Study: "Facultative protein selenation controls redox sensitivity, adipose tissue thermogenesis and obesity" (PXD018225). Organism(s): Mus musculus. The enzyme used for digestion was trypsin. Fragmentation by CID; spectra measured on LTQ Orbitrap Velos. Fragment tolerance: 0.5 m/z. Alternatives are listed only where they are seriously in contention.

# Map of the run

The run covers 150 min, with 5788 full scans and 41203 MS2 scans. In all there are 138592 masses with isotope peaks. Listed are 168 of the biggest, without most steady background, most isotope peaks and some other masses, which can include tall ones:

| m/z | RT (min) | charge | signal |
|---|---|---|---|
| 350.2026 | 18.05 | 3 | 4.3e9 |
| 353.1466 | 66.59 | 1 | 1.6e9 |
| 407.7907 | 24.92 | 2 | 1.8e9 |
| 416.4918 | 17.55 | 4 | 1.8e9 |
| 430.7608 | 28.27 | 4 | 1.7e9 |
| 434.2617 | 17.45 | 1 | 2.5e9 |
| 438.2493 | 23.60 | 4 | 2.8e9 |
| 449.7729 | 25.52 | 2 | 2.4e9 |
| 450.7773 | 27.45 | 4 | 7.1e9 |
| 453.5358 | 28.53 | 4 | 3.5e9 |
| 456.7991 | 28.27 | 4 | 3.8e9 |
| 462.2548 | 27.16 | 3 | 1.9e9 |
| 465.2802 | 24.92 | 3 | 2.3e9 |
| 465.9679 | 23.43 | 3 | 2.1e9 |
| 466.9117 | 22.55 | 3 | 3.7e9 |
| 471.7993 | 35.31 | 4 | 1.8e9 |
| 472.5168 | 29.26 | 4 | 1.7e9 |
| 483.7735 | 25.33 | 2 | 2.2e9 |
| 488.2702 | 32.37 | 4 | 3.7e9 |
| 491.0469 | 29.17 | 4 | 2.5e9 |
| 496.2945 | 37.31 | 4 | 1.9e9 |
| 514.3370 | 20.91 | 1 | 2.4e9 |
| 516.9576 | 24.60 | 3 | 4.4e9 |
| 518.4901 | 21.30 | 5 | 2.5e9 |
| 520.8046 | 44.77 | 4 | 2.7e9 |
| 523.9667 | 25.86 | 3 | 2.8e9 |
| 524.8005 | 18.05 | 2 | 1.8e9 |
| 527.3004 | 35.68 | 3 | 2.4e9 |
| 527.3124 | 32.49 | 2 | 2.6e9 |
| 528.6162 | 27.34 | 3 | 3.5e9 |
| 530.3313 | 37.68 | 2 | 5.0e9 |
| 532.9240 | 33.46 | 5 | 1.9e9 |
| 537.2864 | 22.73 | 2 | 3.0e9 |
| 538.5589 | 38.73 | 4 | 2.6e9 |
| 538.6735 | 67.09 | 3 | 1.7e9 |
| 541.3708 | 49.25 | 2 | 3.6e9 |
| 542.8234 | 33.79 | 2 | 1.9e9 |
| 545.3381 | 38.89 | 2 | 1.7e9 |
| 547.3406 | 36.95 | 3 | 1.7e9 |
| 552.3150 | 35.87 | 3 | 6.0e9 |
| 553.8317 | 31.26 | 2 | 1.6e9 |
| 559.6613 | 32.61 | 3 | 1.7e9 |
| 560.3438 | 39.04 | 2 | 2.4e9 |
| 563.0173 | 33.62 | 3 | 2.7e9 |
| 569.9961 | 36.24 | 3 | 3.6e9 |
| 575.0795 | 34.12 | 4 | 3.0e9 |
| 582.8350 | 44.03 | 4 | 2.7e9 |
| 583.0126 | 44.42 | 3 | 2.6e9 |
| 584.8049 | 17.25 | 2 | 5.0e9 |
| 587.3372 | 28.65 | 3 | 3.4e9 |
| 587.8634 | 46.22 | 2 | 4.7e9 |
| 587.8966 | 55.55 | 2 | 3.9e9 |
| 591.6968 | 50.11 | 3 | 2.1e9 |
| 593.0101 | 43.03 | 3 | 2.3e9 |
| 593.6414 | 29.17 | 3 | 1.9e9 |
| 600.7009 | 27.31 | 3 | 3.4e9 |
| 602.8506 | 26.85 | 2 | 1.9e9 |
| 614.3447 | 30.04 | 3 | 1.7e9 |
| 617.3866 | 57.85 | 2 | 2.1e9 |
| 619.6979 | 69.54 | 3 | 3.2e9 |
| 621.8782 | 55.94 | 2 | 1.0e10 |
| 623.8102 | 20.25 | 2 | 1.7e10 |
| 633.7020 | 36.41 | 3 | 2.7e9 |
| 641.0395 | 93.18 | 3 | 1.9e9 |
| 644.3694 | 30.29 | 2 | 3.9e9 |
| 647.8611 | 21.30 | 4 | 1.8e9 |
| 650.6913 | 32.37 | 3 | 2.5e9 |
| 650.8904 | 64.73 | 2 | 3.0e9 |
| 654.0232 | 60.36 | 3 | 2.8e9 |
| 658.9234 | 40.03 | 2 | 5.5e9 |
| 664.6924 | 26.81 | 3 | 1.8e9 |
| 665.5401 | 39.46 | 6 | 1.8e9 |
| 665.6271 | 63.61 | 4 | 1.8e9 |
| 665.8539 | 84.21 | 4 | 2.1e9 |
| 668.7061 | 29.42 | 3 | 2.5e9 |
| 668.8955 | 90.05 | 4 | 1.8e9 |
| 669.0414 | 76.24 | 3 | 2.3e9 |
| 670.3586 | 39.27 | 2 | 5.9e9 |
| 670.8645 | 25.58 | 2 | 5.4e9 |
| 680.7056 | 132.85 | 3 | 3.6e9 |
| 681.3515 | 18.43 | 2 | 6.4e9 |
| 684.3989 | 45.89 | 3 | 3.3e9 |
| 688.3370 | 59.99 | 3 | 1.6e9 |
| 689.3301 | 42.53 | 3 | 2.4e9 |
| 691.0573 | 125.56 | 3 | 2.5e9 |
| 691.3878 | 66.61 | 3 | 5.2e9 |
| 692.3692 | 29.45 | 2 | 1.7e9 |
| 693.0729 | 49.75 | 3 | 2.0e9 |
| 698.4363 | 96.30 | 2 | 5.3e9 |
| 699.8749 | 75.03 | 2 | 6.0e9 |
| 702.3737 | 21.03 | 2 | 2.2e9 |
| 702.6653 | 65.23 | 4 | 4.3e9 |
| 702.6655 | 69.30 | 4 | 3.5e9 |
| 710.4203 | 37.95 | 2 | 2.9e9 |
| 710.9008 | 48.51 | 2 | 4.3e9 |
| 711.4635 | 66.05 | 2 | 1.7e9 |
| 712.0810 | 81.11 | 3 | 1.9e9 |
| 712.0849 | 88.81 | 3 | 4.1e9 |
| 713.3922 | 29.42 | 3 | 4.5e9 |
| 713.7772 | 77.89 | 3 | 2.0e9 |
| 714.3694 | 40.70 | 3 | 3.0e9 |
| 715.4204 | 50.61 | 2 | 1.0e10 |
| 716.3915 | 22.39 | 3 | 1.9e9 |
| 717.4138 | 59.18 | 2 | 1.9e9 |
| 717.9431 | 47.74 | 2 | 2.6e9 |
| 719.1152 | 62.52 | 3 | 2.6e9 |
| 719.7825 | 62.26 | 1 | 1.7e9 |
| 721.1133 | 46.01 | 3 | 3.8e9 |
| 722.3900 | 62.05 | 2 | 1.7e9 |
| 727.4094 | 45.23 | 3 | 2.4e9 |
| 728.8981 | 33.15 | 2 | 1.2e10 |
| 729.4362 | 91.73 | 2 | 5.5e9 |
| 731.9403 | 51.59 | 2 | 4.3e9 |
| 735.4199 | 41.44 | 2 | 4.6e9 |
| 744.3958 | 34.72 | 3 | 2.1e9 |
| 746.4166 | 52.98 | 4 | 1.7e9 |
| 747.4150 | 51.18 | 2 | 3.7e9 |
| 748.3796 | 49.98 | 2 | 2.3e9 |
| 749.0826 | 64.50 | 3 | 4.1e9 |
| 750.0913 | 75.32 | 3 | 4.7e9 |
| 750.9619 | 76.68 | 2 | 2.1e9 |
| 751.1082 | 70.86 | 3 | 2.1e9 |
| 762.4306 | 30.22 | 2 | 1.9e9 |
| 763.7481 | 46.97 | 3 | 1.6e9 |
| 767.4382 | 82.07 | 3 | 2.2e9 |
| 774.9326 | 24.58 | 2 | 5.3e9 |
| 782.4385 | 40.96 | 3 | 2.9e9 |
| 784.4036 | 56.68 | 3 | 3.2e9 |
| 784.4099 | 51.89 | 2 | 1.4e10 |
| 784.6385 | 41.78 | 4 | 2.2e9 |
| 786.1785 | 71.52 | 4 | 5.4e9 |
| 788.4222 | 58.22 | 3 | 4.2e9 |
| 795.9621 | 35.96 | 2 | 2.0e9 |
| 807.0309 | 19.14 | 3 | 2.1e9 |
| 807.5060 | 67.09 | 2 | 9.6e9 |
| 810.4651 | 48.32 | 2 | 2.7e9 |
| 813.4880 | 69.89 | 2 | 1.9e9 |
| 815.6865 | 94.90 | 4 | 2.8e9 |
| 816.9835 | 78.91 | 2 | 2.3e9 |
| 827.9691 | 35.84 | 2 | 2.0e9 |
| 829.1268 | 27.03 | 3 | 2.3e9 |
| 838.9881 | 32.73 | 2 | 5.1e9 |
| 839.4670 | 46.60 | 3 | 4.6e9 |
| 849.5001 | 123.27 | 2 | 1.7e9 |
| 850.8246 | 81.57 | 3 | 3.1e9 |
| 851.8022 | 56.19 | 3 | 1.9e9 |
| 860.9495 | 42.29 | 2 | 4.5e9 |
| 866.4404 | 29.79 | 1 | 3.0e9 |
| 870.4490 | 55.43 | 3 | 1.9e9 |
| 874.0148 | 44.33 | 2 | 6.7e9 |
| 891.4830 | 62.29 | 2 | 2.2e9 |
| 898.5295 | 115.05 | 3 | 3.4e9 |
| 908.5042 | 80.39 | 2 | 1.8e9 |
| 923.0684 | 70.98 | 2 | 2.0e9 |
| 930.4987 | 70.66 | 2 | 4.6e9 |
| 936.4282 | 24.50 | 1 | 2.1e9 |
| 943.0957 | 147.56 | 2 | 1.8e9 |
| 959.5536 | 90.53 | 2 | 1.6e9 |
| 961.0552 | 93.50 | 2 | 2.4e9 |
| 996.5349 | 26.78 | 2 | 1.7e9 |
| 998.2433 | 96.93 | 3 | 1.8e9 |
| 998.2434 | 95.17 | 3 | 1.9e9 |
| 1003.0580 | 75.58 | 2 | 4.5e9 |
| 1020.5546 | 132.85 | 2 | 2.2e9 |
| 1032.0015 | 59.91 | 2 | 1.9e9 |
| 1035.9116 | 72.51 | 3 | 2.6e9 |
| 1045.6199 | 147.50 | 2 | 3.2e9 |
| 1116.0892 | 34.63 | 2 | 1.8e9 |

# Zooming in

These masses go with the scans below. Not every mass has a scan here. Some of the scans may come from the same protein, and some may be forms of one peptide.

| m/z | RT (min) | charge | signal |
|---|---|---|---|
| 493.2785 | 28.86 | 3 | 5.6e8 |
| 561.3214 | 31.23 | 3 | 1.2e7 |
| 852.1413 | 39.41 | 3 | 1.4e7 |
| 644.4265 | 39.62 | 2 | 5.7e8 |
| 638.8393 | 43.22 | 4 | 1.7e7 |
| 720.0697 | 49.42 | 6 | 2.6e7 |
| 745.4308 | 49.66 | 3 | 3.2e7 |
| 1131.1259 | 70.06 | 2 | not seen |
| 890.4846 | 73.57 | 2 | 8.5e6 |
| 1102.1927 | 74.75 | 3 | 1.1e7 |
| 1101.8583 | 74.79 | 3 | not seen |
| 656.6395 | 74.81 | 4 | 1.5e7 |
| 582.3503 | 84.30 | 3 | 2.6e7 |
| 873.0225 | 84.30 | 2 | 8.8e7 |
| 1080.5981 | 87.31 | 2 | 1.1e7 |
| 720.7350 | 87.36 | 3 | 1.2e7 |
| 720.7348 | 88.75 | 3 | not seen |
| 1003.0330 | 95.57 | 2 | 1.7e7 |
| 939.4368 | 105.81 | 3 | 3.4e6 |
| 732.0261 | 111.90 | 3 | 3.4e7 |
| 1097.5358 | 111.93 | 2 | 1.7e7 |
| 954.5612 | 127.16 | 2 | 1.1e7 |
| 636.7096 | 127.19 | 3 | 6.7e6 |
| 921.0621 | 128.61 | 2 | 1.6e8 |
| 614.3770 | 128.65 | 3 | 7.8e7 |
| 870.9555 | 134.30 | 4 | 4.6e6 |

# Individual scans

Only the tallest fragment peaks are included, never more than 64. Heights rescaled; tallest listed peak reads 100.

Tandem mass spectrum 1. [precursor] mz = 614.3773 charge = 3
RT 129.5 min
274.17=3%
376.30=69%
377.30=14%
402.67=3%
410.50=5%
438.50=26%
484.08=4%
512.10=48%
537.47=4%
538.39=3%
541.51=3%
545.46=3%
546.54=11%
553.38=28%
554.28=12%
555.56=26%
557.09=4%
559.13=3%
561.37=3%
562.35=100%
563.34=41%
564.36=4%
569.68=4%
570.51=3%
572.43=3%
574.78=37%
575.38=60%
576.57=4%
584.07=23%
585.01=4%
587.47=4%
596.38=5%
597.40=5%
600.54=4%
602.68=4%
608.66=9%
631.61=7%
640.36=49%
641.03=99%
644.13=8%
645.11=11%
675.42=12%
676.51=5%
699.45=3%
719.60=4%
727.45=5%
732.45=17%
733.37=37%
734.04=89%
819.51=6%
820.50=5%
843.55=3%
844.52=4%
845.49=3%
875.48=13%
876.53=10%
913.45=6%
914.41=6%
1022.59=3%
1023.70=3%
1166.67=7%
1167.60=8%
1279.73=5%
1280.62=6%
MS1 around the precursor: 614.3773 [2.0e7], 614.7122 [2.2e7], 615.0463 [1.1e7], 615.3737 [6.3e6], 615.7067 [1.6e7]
Best hit: [+229.1629]-LPLPPGAFSGLWK[+229.1629] - 0.99
Ion assignments: y1+ at 376.30; y2+ at 562.35; y3+ at 675.42; y4+ at 732.45; y5+ at 819.51; y9++ at 596.38; y10++ at 645.11; b3+ at 553.38; b6++ at 402.67; b7+ at 875.48; b7++ at 438.50; b8+ at 1022.59; b8++ at 512.10; b9++ at 555.56; b10+ at 1166.67; b10++ at 584.07; b11+ at 1279.73; b11++ at 640.36; b12++ at 733.37; b9-H2O++ at 546.54; b10-H2O++ at 574.78; parent-H2O+++ at 608.66; y1+ M+1 at 377.30; b3+ M+1 at 554.28; y2+ M+1 at 563.34; y3+ M+1 at 676.51; b7+ M+1 at 876.53

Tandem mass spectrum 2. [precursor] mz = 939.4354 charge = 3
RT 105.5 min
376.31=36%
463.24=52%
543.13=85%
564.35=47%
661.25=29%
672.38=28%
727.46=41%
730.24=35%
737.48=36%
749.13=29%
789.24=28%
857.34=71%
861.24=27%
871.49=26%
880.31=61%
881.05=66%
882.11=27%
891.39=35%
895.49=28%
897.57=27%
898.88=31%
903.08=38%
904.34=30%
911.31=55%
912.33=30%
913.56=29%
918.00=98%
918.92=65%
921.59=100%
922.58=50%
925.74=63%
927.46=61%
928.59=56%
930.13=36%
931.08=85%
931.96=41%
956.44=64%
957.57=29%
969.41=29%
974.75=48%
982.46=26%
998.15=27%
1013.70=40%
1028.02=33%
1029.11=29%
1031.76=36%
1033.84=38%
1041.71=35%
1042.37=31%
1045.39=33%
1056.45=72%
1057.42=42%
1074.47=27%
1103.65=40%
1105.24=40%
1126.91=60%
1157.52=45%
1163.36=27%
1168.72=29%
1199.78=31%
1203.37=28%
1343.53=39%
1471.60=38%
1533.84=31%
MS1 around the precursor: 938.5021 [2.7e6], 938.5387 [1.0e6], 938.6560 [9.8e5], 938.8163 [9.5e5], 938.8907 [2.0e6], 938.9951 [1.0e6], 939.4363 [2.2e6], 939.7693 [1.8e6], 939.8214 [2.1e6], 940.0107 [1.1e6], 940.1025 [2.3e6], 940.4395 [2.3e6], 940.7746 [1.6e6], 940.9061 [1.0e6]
Best hit: [+229.1629]-WSNYMMDWQNQFNDYTSK[+229.1629] - 0.99
Ion assignments: y1+ at 376.31; y2+ at 463.24; y3+ at 564.35; y4+ at 727.46; y6+ at 956.44; y7+ at 1103.65; y10++ at 737.48; b5+ at 911.31; b6+ at 1042.37; b8+ at 1343.53; b8++ at 672.38; b9+ at 1471.60; b11++ at 857.34; b12++ at 931.08; b14++ at 1045.39; b15++ at 1126.91; b16-H2O++ at 1168.72; b7+ or y16++ at 1157.52; b5+ M+1 at 912.33; y6+ M+1 at 957.57

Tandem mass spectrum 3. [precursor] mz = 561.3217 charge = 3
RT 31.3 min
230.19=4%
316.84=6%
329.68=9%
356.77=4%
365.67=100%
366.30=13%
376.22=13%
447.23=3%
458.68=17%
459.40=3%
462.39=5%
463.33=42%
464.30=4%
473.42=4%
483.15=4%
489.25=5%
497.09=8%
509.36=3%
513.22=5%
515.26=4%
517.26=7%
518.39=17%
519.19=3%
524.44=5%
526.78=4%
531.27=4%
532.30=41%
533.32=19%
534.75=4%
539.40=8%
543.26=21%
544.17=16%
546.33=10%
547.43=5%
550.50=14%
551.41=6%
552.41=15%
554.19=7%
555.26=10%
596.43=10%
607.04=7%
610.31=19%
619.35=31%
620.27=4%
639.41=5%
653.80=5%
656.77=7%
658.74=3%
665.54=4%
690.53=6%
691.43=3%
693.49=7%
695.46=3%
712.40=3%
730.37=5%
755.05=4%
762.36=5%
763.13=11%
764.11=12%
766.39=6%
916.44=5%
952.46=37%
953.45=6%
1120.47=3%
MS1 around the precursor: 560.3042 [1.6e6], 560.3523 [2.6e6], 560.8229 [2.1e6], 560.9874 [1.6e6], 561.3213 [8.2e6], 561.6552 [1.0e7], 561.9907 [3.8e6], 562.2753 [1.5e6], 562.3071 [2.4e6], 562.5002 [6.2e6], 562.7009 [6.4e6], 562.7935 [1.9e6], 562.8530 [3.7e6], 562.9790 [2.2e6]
Best hit: [+229.1629]-RGTADWFGVSK[+229.1629] - 0.99
Ion assignments: y1+ at 376.22; y2+ at 463.33; y4+ at 619.35; y5+ at 766.39; y6+ at 952.46; b5+ at 730.37; b5++ at 365.67; b6+ at 916.44; b6++ at 458.68; b7++ at 532.30; b9++ at 610.31; b10++ at 653.80; parent-H2O+++ at 555.26; y2+ M+1 at 464.30; y6+ M+1 at 953.45

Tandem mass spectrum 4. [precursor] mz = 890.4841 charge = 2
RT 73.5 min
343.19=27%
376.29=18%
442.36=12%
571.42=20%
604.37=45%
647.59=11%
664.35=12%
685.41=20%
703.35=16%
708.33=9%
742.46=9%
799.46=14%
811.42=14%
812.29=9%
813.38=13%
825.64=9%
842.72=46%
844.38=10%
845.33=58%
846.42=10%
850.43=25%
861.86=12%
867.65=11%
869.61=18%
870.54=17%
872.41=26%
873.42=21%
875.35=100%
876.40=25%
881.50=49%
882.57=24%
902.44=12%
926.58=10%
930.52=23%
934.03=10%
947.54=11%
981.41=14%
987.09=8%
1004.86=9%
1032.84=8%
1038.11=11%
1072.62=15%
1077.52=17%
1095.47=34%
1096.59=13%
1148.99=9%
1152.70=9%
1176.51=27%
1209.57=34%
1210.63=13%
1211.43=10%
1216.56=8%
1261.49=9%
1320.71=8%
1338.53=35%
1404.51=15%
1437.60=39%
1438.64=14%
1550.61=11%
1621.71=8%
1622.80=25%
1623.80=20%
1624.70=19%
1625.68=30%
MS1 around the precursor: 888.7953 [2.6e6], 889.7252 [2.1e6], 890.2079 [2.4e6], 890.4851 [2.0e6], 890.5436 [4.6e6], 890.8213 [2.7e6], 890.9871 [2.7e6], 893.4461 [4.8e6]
Best hit: [+229.1629]-LVENGGMFVC[+125.0477]K[+229.1629] - 0.99
Ion assignments: y1+ at 376.29; y2+ at 604.37; y3+ at 703.35; y4+ at 850.43; y5+ at 981.41; y7+ at 1095.47; y8+ at 1209.57; y9+ at 1338.53; y10+ at 1437.60; b1+ at 343.19; b2+ at 442.36; b3+ at 571.42; b4+ at 685.41; b5+ at 742.46; b6+ at 799.46; b7+ at 930.52; b8+ at 1077.52; b9+ at 1176.51; b10+ at 1404.51; parent-H2O++ at 881.50; y7+ M+1 at 1096.59; y8+ M+1 at 1210.63; y10+ M+1 at 1438.64

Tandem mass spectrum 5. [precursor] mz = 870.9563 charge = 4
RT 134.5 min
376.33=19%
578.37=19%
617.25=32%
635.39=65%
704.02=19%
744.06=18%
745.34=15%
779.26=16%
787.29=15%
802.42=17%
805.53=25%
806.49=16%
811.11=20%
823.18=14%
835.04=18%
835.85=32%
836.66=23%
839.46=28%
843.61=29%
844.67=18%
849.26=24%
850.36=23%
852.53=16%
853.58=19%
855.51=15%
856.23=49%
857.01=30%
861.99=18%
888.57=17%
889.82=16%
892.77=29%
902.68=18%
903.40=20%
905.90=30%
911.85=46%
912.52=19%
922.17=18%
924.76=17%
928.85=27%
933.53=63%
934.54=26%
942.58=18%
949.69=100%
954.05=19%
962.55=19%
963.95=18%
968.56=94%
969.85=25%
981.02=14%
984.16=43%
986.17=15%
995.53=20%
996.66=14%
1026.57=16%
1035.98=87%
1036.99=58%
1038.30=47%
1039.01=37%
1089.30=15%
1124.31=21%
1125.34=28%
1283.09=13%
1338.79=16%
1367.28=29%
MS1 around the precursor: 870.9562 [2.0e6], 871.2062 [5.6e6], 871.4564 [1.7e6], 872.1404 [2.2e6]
Best hit: [+229.1629]-VPVLDHWWQTETGSPITASC[+125.0477]IGLGN[+0.9840]SK[+229.1629] - 0.95
Ion assignments: y1+ at 376.33; y3+ at 578.37; y4+ at 635.39; y6+ at 805.53; y17++ at 995.53; b11++ at 811.11; b13++ at 889.82; b14++ at 933.53; b16++ at 1038.30; b17++ at 1089.30; b21++ at 1338.79; b22++ at 1367.28; y9++ or y4-H2O+ at 617.25; y6+ M+1 at 806.49

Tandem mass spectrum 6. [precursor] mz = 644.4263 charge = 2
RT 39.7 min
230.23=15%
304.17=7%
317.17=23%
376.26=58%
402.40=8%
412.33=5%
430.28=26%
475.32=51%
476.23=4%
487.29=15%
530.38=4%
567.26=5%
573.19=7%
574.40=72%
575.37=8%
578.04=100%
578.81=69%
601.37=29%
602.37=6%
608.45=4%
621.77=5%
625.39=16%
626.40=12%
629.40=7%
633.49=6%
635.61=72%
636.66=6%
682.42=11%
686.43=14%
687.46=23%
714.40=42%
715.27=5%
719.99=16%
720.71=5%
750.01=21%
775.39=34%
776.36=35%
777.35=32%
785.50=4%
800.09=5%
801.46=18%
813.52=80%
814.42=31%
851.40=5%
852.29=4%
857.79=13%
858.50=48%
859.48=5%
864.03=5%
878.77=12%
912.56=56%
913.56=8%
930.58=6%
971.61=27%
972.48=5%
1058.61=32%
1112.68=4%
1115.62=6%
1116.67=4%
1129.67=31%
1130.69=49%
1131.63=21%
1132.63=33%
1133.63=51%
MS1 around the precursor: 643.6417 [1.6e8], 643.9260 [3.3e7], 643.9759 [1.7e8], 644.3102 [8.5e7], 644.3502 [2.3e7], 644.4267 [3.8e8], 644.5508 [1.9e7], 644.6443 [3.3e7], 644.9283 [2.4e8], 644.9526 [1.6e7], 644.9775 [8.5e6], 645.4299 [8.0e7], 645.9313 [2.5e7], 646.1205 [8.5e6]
Best hit: [+229.1629]-SLGNIVVK[+229.1629] - 0.99
Ion assignments: y1+ at 376.26; y2+ at 475.32; y3+ at 574.40; y4+ at 687.46; y5+ at 801.46; y6+ at 858.50; y7+ at 971.61; b1+ at 317.17; b2+ at 430.28; b3+ at 487.29; b4+ at 601.37; b5+ at 714.40; b6+ at 813.52; b7+ at 912.56; b2-H2O+ at 412.33; a2+ at 402.40; a5+ at 686.43; a6+ at 785.50; parent-H2O++ at 635.61; y2+ M+1 at 476.23; y3+ M+1 at 575.37; b4+ M+1 at 602.37; b5+ M+1 at 715.27; b6+ M+1 at 814.42; y6+ M+1 at 859.48; b7+ M+1 at 913.56; y7+ M+1 at 972.48

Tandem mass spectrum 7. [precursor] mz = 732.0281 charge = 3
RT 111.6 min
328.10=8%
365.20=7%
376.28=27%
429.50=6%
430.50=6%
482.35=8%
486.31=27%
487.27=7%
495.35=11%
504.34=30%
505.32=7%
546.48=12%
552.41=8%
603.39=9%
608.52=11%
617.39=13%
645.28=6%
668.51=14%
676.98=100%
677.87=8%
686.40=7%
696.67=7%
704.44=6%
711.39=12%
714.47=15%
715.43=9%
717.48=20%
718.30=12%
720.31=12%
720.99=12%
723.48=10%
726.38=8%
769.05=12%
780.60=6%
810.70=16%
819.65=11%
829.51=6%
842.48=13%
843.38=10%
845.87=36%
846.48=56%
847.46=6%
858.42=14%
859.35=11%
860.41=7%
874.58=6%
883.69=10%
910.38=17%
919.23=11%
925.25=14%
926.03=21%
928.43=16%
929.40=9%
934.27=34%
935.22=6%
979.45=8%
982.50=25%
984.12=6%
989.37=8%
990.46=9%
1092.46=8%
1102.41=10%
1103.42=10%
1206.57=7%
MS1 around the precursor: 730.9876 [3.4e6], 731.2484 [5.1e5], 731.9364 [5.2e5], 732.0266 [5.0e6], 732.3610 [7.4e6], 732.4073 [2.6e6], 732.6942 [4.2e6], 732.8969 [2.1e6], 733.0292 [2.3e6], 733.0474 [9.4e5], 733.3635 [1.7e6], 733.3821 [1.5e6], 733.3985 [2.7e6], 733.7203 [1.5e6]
Best hit: C[+125.0477]VPGYNVMILDDNMQK[+229.1629] - 0.99
Ion assignments: y1+ at 376.28; y2+ at 504.34; y6+ at 979.45; y7+ at 1092.46; y8++ at 603.39; y14++ at 934.27; b2+ at 328.10; b4+ at 482.35; b5+ at 645.28; b7+ at 858.42; b8+ at 989.37; b8++ at 495.35; b9+ at 1102.41; b10++ at 608.52; b12++ at 723.48; b13++ at 780.60; b14++ at 845.87; b15++ at 910.38; b12-H2O++ at 714.47; y2-H2O+ or b8-H2O++ at 486.31; y3-H2O+ or a5+ at 617.39; y2+ M+1 at 505.32

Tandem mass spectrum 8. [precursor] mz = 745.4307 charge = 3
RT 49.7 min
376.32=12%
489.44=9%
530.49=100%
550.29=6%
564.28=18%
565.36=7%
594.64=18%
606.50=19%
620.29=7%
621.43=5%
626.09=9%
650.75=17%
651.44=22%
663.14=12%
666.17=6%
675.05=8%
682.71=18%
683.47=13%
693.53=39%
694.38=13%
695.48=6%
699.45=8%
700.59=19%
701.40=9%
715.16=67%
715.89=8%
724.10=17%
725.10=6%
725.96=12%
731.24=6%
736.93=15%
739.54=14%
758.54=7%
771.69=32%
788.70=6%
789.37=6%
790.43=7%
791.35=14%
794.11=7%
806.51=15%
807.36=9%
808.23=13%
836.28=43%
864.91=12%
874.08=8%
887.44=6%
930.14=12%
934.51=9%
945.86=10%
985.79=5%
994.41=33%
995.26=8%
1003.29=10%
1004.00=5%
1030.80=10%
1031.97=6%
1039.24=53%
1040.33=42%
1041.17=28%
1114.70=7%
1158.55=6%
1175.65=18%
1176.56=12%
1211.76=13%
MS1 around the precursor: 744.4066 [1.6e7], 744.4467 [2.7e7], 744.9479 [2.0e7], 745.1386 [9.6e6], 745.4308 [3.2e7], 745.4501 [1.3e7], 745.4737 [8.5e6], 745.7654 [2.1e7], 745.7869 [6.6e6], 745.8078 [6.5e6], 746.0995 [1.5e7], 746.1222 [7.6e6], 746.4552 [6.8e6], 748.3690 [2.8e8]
Best hit: [+229.1629]-DEK[+229.1629]LDQLQLEGMK[+229.1629] - 0.99
Ion assignments: y1+ at 376.32; y3+ at 564.28; y4+ at 693.53; y5+ at 806.51; y6+ at 934.51; y8+ at 1175.65; y12++ at 945.86; b5++ at 530.49; b6++ at 594.64; b7++ at 650.75; b8++ at 715.16; b9++ at 771.69; b10++ at 836.28; b11++ at 864.91; b12++ at 930.14; y5-NH3+ at 789.37; parent-H2O+++ at 739.54; y3+ M+1 at 565.36; y4+ M+1 at 694.38; y5+ M+1 at 807.36; y8+ M+1 at 1176.56

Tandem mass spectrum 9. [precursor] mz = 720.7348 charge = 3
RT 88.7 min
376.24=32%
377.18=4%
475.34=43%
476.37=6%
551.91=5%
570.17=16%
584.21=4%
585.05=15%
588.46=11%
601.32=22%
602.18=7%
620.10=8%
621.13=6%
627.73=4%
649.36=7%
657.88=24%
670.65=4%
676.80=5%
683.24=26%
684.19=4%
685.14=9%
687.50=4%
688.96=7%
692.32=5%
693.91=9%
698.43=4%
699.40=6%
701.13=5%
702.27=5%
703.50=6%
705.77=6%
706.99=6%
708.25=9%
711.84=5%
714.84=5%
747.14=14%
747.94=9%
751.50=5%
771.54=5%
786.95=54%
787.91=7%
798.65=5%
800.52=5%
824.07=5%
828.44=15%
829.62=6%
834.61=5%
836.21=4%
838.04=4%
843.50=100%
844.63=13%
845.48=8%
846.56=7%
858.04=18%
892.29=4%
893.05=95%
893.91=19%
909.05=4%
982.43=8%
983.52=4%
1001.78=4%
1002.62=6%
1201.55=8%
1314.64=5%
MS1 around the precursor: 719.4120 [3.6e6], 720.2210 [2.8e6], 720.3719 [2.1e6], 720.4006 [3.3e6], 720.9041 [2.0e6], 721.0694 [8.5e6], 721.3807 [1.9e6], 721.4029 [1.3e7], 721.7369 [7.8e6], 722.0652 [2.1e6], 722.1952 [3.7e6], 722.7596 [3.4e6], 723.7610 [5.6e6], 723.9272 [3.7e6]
Best hit: [+229.1629]-DVNASEEQVLEEIVK[+229.1629] - 0.90
Ion assignments: y1+ at 376.24; y2+ at 475.34; y3+ at 588.46; b8++ at 551.91; b9+ at 1201.55; b10+ at 1314.64; b10++ at 657.88; b12++ at 786.95; b13++ at 843.50; b14++ at 893.05; y8-H2O++ at 585.05; b5-H2O+ at 698.43; b9++ or a4+ at 601.32; b6-NH3+ or y5-H2O+ at 828.44; y1+ M+1 at 377.18; y2+ M+1 at 476.37

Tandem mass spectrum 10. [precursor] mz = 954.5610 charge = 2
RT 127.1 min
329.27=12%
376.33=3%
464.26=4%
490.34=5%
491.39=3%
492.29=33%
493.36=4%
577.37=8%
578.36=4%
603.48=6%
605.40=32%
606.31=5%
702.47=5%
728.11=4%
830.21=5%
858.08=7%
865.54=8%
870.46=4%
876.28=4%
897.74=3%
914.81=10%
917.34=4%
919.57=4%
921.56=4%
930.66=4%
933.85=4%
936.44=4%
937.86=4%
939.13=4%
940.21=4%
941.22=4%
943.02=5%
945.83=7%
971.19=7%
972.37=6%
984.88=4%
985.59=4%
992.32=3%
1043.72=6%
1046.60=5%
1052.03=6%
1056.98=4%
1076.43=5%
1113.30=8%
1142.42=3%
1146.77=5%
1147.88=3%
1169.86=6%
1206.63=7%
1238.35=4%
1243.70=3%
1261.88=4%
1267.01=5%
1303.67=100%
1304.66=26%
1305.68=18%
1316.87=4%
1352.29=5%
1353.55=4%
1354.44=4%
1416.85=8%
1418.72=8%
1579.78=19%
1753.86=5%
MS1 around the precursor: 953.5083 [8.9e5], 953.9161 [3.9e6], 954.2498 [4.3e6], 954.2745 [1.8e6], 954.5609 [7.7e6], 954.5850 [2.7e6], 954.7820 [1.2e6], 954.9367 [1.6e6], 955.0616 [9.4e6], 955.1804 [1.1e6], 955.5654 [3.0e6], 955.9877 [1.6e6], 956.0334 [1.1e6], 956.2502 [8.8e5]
Best hit: [+229.1629]-VYIPC[+125.0477]IYVLNK[+229.1629] - 0.99
Ion assignments: y1+ at 376.33; y2+ at 490.34; y3+ at 603.48; y5+ at 865.54; y8+ at 1303.67; y9+ at 1416.85; y10+ at 1579.78; b1+ at 329.27; b2+ at 492.29; b3+ at 605.40; b9+ at 1418.72; a2+ at 464.26; a3+ at 577.37; b2+ M+1 at 493.36; b3+ M+1 at 606.31; y8+ M+1 at 1304.66

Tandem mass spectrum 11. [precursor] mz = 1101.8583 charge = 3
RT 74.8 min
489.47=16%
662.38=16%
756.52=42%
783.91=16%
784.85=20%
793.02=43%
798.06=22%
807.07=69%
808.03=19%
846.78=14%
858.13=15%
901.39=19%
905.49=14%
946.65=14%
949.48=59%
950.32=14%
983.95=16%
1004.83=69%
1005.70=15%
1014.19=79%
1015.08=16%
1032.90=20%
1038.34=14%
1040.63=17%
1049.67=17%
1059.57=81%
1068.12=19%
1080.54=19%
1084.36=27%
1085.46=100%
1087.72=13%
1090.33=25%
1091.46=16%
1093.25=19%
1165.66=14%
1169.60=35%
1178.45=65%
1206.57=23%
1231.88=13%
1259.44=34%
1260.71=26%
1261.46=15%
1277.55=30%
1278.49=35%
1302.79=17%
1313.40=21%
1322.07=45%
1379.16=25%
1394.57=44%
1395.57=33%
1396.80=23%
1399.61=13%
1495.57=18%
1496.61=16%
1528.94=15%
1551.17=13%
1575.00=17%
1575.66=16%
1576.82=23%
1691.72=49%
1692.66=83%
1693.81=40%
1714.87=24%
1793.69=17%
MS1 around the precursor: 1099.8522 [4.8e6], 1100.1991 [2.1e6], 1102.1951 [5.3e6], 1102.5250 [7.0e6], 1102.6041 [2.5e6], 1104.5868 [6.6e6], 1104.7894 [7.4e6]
Best hit: [+229.1629]-MADDTADGLSAPHTPVTPGAASLC[+125.0477]SFSSSR - 0.90
Ion assignments: y10+ at 1169.60; y13+ at 1394.57; y14+ at 1495.57; y15++ at 798.06; y16+ at 1691.72; y19++ at 1014.19; y20++ at 1049.67; y21++ at 1093.25; y23++ at 1178.45; y26++ at 1322.07; y27++ at 1379.16; b4+ at 662.38; b7+ at 949.48; b10+ at 1206.57; b11+ at 1277.55; b13++ at 756.52; b14++ at 807.07; b19++ at 1032.90; b20++ at 1068.12; y9-H2O+ at 1080.54; y20-H2O++ at 1040.63; b17-H2O++ at 946.65; y16++ or b15-H2O++ at 846.78; b7+ M+1 at 950.32; y13+ M+1 at 1395.57; y14+ M+1 at 1496.61

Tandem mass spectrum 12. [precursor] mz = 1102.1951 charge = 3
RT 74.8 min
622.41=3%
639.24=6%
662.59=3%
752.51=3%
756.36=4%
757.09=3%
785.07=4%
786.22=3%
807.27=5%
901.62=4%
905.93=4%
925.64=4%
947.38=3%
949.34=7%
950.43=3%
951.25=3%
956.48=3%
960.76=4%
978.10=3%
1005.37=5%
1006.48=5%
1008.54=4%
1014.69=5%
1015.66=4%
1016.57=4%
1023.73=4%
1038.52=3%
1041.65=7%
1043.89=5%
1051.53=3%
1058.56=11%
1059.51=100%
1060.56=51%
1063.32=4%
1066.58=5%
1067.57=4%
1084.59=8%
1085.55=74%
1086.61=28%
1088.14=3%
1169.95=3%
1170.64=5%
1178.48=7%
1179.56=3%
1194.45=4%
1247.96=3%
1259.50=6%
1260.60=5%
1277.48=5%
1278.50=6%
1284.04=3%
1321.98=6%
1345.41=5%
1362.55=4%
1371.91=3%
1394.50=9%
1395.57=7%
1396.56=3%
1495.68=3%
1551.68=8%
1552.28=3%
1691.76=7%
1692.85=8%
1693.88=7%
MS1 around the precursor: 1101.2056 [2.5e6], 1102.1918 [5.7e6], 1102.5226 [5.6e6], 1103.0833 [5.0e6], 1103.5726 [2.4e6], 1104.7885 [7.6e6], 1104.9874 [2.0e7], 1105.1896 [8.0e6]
Best hit: [+229.1629]-MADDTADGLSAPHTPVTPGAASLC[+125.0477]SFSSSR selected as M+1 - 0.75 or none of these - 0.25
Ion assignments: y13+ at 1394.50; y14+ at 1495.68; b7+ at 949.34; b11+ at 1277.48; b11-H2O+ at 1259.50; b20-H2O++ or b20-NH3++ at 1059.51; b7+ M+1 at 950.43; b11-H2O+ M+1 at 1260.60; y13+ M+1 at 1395.57

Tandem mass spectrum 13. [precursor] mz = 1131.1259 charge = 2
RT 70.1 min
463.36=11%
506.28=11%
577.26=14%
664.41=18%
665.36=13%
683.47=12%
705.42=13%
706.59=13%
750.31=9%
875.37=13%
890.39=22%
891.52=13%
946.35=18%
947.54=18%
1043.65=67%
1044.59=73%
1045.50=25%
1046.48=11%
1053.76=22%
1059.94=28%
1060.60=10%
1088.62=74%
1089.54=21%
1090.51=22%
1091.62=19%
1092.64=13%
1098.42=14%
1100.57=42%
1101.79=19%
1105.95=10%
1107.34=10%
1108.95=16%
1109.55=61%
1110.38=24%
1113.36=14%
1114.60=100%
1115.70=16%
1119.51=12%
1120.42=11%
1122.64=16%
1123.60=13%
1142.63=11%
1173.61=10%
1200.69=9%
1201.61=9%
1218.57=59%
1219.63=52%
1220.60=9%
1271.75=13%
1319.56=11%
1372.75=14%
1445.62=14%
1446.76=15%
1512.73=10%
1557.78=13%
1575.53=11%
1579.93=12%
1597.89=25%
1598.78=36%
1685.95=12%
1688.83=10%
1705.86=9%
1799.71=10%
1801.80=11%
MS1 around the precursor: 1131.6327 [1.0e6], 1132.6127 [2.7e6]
Best hit: [+229.1629]-FEASPETQVPLQLESK[+229.1629] - 0.99
Ion assignments: y2+ at 463.36; y4+ at 705.42; y7+ at 1043.65; y8+ at 1142.63; y12+ at 1597.89; b2+ at 506.28; b3+ at 577.26; b4+ at 664.41; b6+ at 890.39; b8+ at 1119.51; b9+ at 1218.57; b6+ M+1 at 891.52; b8+ M+1 at 1120.42; b9+ M+1 at 1219.63

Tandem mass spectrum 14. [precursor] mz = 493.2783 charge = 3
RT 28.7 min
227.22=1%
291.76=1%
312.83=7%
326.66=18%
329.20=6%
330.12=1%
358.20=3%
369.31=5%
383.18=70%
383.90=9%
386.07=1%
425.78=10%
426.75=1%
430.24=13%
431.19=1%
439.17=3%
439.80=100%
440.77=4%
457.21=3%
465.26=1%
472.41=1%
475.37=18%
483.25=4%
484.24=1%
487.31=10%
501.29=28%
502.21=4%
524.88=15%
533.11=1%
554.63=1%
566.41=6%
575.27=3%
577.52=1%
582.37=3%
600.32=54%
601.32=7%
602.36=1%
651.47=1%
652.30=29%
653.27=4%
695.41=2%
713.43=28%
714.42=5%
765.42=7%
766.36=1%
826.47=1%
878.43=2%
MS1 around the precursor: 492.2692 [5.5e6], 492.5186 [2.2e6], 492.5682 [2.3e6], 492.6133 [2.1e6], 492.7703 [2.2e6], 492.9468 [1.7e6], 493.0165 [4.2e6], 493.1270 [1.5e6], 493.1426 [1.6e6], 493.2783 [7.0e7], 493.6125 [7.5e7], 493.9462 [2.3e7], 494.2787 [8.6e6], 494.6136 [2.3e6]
Best hit: [+229.1629]-GC[+125.0477]HLLVATPGR - 0.99
Ion assignments: y3+ at 329.20; y4+ at 430.24; y5+ at 501.29; y6+ at 600.32; y7+ at 713.43; b3+ at 652.30; b3++ at 326.66; b4+ at 765.42; b4++ at 383.18; b5+ at 878.43; b5++ at 439.80; b7++ at 524.88; b8++ at 575.27; y5-H2O+ at 483.25; y6-H2O+ at 582.37; b8-H2O++ at 566.41; y4+ M+1 at 431.19; y5-H2O+ M+1 at 484.24; y5+ M+1 at 502.21; y6+ M+1 at 601.32; b3+ M+1 at 653.27; y7+ M+1 at 714.42; b4+ M+1 at 766.36

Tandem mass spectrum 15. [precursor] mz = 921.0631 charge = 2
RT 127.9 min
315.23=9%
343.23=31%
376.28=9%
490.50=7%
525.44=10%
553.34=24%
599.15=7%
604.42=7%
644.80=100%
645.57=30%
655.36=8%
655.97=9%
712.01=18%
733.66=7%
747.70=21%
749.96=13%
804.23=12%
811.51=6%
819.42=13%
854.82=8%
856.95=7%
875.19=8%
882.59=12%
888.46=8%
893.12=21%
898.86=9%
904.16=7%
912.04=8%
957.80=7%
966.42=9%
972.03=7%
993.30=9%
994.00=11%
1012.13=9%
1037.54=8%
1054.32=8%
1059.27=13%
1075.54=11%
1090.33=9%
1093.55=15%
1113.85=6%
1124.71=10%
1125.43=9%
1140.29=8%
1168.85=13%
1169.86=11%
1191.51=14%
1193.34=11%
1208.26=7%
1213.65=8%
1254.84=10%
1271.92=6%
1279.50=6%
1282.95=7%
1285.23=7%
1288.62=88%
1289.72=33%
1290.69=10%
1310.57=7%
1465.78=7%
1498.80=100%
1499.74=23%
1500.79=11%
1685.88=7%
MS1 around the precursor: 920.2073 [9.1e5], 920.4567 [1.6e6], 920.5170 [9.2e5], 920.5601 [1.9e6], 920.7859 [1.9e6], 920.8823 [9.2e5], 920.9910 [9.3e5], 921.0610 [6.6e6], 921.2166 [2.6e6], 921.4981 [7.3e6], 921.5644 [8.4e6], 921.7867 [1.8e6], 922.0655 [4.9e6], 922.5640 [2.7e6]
The same neutral mass as scan 1, at another charge, but 2 min earlier. Recurring here: that scan's b3+, y1+, y5+ and y10++.
Best hit: [+229.1629]-LPLPPGAFSGLWK[+229.1629] - 0.99
Ion assignments: y1+ at 376.28; y5+ at 819.42; y6+ at 966.42; y7+ at 1037.54; y9+ at 1191.51; y10+ at 1288.62; y10++ at 644.80; y12+ at 1498.80; y12++ at 749.96; b1+ at 343.23; b3+ at 553.34; b12+ at 1465.78; a1+ at 315.23; a3+ at 525.44; parent-H2O++ at 912.04; y10+ M+1 at 1289.72; y12+ M+1 at 1499.74

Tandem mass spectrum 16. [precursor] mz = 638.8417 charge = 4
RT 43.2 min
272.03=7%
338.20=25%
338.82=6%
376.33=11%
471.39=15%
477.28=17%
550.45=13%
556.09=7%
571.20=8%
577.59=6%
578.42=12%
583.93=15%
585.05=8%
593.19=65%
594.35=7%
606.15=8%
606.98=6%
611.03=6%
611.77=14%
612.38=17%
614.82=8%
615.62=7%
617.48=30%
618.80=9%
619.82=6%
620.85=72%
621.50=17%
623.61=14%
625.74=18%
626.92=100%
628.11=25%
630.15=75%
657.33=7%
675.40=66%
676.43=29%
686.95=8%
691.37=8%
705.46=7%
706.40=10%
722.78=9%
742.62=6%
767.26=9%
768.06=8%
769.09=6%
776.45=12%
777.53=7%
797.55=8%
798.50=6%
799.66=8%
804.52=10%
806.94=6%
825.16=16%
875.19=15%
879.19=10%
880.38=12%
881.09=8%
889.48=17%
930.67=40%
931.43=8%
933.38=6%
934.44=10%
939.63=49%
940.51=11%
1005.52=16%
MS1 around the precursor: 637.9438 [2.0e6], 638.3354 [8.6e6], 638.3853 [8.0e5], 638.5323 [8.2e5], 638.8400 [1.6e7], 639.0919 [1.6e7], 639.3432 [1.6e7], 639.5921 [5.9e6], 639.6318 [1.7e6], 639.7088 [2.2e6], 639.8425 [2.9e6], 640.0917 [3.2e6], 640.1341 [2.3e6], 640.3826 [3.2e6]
Best hit: [+229.1629]-SINFLHQVC[+125.0477]HDQTPTTK[+229.1629] - 0.99
Ion assignments: y1+ at 376.33; y2+ at 477.28; y3+ at 578.42; y4+ at 675.40; y4++ at 338.20; y5+ at 776.45; y10++ at 742.62; y12++ at 875.19; y12+++ at 583.93; y13+++ at 621.50; b4+ at 691.37; b5+ at 804.52; b6++ at 471.39; b10++ at 767.26; b11++ at 825.16; b11+++ at 550.45; b12+++ at 593.19; b13++ at 939.63; b13+++ at 626.92; y4-H2O+ at 657.33; y11-H2O++ at 797.55; y4+ M+1 at 676.43; y5+ M+1 at 777.53

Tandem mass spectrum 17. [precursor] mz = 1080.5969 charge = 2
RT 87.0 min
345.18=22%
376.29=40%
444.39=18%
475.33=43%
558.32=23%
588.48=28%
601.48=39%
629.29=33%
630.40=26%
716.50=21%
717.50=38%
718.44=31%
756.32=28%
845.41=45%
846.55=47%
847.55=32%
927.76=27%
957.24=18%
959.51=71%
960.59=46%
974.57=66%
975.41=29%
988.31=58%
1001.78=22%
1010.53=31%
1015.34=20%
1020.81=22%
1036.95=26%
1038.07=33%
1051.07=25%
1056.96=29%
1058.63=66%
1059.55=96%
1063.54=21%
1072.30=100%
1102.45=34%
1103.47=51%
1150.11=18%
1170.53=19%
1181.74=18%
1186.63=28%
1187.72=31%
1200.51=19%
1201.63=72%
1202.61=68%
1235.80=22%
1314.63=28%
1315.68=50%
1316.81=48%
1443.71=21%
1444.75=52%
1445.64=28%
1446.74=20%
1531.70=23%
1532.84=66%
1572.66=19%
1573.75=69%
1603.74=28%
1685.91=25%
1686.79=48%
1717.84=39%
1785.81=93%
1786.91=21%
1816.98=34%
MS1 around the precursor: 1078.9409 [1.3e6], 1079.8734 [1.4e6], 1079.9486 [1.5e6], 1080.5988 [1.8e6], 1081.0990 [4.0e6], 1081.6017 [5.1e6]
The same neutral mass as scan 9, at another charge, but 2 min earlier. The peaks in common include scan 9's b9+, b10+, y1+, y2+ and y3+.
Best hit: [+229.1629]-DVNASEEQVLEEIVK[+229.1629] - 0.99
Ion assignments: y1+ at 376.29; y2+ at 475.33; y3+ at 588.48; y4+ at 717.50; y5+ at 846.55; y6+ at 959.51; y7+ at 1058.63; y8+ at 1186.63; y9+ at 1315.68; y10+ at 1444.75; y11+ at 1531.70; b1+ at 345.18; b2+ at 444.39; b3+ at 558.32; b4+ at 629.29; b5+ at 716.50; b6+ at 845.41; b7+ at 974.57; b8+ at 1102.45; b9+ at 1201.63; b10+ at 1314.63; b11+ at 1443.71; b12+ at 1572.66; b13+ at 1685.91; y5+ M+1 at 847.55; y6+ M+1 at 960.59; b7+ M+1 at 975.41; b9+ M+1 at 1202.61; y9+ M+1 at 1316.81; y10+ M+1 at 1445.64

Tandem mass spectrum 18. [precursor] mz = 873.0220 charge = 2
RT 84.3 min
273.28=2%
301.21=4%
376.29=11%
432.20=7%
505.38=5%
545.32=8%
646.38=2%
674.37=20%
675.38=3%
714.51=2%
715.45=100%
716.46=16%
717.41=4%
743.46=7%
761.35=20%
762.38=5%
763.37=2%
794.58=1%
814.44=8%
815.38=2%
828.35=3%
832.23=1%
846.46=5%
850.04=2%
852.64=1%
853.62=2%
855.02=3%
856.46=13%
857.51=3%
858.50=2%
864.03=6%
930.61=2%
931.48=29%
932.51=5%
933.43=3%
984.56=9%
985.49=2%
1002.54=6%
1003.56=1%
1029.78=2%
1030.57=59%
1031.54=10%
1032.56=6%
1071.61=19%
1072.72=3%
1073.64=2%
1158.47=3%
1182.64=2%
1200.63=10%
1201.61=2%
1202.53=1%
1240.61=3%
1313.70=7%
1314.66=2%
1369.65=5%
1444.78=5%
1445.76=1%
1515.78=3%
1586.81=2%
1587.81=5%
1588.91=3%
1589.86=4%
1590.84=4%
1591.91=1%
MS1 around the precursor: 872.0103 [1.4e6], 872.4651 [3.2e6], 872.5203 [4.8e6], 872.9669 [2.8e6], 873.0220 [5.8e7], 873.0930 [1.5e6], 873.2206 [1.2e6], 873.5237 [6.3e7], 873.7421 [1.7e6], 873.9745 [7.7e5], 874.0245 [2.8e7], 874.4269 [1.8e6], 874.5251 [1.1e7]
Best hit: [+229.1629]-AMLESIGVPLEK[+229.1629] - 0.99
Ion assignments: y1+ at 376.29; y2+ at 505.38; y4+ at 715.45; y5+ at 814.44; y7+ at 984.56; y8+ at 1071.61; y9+ at 1200.63; y10+ at 1313.70; y11+ at 1444.78; b1+ at 301.21; b2+ at 432.20; b3+ at 545.32; b4+ at 674.37; b5+ at 761.35; b7+ at 931.48; b8+ at 1030.57; b10+ at 1240.61; b11+ at 1369.65; y9-H2O+ at 1182.64; b5-H2O+ at 743.46; b6-H2O+ at 856.46; a4+ at 646.38; a6+ at 846.46; a8+ at 1002.54; parent-H2O++ at 864.03; b4+ M+1 at 675.38; y4+ M+1 at 716.46; b5+ M+1 at 762.38; y5+ M+1 at 815.38; b6-H2O+ M+1 at 857.51; b7+ M+1 at 932.51; y7+ M+1 at 985.49; b8+ M+1 at 1031.54; y8+ M+1 at 1072.72; y9+ M+1 at 1201.61; y10+ M+1 at 1314.66; y11+ M+1 at 1445.76

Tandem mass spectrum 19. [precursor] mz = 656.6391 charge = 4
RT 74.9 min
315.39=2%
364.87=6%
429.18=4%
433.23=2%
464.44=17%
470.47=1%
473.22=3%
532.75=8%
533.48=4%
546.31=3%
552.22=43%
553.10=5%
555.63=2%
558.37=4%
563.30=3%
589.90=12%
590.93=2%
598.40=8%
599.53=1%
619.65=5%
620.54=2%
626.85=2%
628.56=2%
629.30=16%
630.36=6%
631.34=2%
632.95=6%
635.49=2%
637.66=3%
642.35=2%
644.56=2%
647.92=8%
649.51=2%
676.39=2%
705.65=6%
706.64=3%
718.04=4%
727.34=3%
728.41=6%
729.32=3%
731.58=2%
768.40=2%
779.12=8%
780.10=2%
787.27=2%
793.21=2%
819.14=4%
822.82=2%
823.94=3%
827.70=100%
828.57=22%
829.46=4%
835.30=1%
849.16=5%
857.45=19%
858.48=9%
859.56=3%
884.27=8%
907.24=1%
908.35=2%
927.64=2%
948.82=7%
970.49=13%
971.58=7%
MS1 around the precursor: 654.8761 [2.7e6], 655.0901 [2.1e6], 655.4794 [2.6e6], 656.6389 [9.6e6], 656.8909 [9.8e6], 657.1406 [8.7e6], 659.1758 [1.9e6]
Best hit: [+229.1629]-GGDVAVELPFTLMHPK[+229.1629]PK[+229.1629] - 0.99
Ion assignments: y2+ at 473.22; y4+ at 927.64; y4++ at 464.44; y5++ at 532.75; y9++ at 779.12; y10++ at 827.70; y10+++ at 552.22; y11++ at 884.27; y11+++ at 589.90; b4+ at 558.37; b5+ at 629.30; b6+ at 728.41; b7+ at 857.45; b8+ at 970.49; b14++ at 849.16; b5+ M+1 at 630.36; b6+ M+1 at 729.32; b7+ M+1 at 858.48; b8+ M+1 at 971.58

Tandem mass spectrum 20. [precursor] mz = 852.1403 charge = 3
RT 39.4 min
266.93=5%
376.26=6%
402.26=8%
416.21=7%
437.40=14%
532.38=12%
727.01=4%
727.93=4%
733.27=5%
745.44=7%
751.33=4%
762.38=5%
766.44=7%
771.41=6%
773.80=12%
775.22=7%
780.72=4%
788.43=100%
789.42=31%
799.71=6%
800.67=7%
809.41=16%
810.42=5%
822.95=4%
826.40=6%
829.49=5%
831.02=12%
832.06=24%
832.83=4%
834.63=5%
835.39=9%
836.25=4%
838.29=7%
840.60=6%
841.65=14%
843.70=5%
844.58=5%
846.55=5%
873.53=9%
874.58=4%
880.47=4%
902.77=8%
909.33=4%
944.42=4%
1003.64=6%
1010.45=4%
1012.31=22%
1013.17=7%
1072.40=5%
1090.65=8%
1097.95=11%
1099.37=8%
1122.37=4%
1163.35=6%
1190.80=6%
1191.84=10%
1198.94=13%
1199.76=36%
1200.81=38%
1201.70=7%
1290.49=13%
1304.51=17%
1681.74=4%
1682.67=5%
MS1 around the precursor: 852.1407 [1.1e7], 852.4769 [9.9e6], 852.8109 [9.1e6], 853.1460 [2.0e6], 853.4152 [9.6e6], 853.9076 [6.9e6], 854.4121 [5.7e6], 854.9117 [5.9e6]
Best hit: [+229.1629]-MSSSEEESK[+229.1629]IDLLDRK[+229.1629] - 0.99
Ion assignments: y1+ at 376.26; y2+ at 532.38; y2++ at 266.93; y5+ at 873.53; y5++ at 437.40; y9++ at 773.80; y10++ at 838.29; y11++ at 902.77; y13++ at 1010.45; y15++ at 1097.95; b5+ at 751.33; b6+ at 880.47; b11+ at 1681.74; b11++ at 841.65; b14++ at 1012.31; b5-H2O+ at 733.27; y5+ M+1 at 874.58; b11+ M+1 at 1682.67

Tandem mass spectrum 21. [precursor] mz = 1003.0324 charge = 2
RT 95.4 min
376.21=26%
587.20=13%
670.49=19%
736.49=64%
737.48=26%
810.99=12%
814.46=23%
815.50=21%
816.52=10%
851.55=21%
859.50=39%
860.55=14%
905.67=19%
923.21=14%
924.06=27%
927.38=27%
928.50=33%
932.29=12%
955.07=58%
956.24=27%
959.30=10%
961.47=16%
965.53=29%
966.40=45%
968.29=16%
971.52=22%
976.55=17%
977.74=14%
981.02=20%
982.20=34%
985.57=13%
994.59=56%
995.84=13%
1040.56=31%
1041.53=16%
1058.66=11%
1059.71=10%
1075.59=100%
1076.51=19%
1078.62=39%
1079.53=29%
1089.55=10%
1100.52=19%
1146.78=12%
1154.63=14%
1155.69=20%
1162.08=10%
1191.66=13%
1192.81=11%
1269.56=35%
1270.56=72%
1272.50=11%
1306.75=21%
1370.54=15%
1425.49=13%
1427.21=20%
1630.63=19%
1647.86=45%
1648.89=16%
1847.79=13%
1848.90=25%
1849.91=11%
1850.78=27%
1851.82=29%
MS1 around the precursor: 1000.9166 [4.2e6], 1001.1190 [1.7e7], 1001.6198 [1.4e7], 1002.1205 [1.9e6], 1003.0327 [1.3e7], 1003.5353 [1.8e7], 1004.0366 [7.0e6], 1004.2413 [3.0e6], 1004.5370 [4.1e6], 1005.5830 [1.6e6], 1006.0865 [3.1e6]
Best hit: [+229.1629]-EC[+125.0477]LNLLNDMTQK[+229.1629] - 0.99
Ion assignments: y1+ at 376.21; y4+ at 736.49; y5+ at 851.55; y6+ at 965.53; y7+ at 1078.62; y8+ at 1191.66; b2+ at 587.20; b4+ at 814.46; b5+ at 927.38; b6+ at 1040.56; b7+ at 1154.63; b8+ at 1269.56; y4+ M+1 at 737.48; b6+ M+1 at 1041.53; y7+ M+1 at 1079.53; y8+ M+1 at 1192.81

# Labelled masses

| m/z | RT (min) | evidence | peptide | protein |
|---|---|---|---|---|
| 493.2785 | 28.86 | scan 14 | [+229.1629]-GC[+125.0477]HLLVATPGR | Ddx3y (or a close relative) |
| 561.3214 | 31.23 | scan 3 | [+229.1629]-RGTADWFGVSK[+229.1629] | Rhbdf1 |
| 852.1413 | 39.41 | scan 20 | [+229.1629]-MSSSEEESK[+229.1629]IDLLDRK[+229.1629] | Yars1 |
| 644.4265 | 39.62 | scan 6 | [+229.1629]-SLGNIVVK[+229.1629] | Acss3 |
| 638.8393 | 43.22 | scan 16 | [+229.1629]-SINFLHQVC[+125.0477]HDQTPTTK[+229.1629] | Tubgcp3 |
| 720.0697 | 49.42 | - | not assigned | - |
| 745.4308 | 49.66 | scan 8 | [+229.1629]-DEK[+229.1629]LDQLQLEGMK[+229.1629] | Pnpla8 |
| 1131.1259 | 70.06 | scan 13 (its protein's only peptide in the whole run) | [+229.1629]-FEASPETQVPLQLESK[+229.1629] | Tbxas1 (rests on one peptide) |
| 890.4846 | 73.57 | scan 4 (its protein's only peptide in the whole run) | [+229.1629]-LVENGGMFVC[+125.0477]K[+229.1629] | Supt5h (rests on one peptide) |
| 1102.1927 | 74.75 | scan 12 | [+229.1629]-MADDTADGLSAPHTPVTPGAASLC[+125.0477]SFSSSR selected as M+1 (uncertain) | Rhbdf1, if the peptide is right |
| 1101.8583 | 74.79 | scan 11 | [+229.1629]-MADDTADGLSAPHTPVTPGAASLC[+125.0477]SFSSSR | Rhbdf1 |
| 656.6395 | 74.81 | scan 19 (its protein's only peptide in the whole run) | [+229.1629]-GGDVAVELPFTLMHPK[+229.1629]PK[+229.1629] | Arrb1 (rests on one peptide) |
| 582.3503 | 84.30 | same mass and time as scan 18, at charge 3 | [+229.1629]-AMLESIGVPLEK[+229.1629] | Yars1 |
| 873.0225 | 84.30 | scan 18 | [+229.1629]-AMLESIGVPLEK[+229.1629] | Yars1 |
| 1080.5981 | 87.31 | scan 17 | [+229.1629]-DVNASEEQVLEEIVK[+229.1629] | Acss3 |
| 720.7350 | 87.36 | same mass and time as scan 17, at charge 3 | [+229.1629]-DVNASEEQVLEEIVK[+229.1629] | Acss3 |
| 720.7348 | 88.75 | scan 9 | [+229.1629]-DVNASEEQVLEEIVK[+229.1629] | Acss3 |
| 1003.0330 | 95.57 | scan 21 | [+229.1629]-EC[+125.0477]LNLLNDMTQK[+229.1629] | Ndc1 |
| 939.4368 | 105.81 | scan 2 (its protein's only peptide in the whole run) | [+229.1629]-WSNYMMDWQNQFNDYTSK[+229.1629] | Bche (rests on one peptide) |
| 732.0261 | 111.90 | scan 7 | C[+125.0477]VPGYNVMILDDNMQK[+229.1629] | Acss3 |
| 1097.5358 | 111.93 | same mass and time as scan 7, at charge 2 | C[+125.0477]VPGYNVMILDDNMQK[+229.1629] | Acss3 |
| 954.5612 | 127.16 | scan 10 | [+229.1629]-VYIPC[+125.0477]IYVLNK[+229.1629] | Drg1 |
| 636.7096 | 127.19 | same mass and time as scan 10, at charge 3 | [+229.1629]-VYIPC[+125.0477]IYVLNK[+229.1629] | Drg1 |
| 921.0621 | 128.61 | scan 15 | [+229.1629]-LPLPPGAFSGLWK[+229.1629] | Acss3 |
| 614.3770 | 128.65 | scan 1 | [+229.1629]-LPLPPGAFSGLWK[+229.1629] | Acss3 |
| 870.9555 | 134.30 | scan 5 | [+229.1629]-VPVLDHWWQTETGSPITASC[+125.0477]IGLGN[+0.9840]SK[+229.1629] | Acss3 |

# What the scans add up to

- Scans 1, 5, 6, 7, 9, 15 and 17: 5 peptides of Acyl-CoA synthetase short-chain family member 3, mitochondrial (Acss3, Q14DH7). These scans cover residues 437-463, 473-488, 493-513 and 602-616 of its 682 residues.
- Scans 3 and 11: 2 peptides of Inactive rhomboid protein 1 (Rhbdf1, Q6PIX5). These scans cover residues 83-93 and 167-196 of its 856 residues. Scan 12 may belong here too.
- Scans 18 and 20: 2 peptides of Tyrosine--tRNA ligase, cytoplasmic (Yars1, Q91WQ3). These scans cover residues 103-114 and 223-238 of its 528 residues.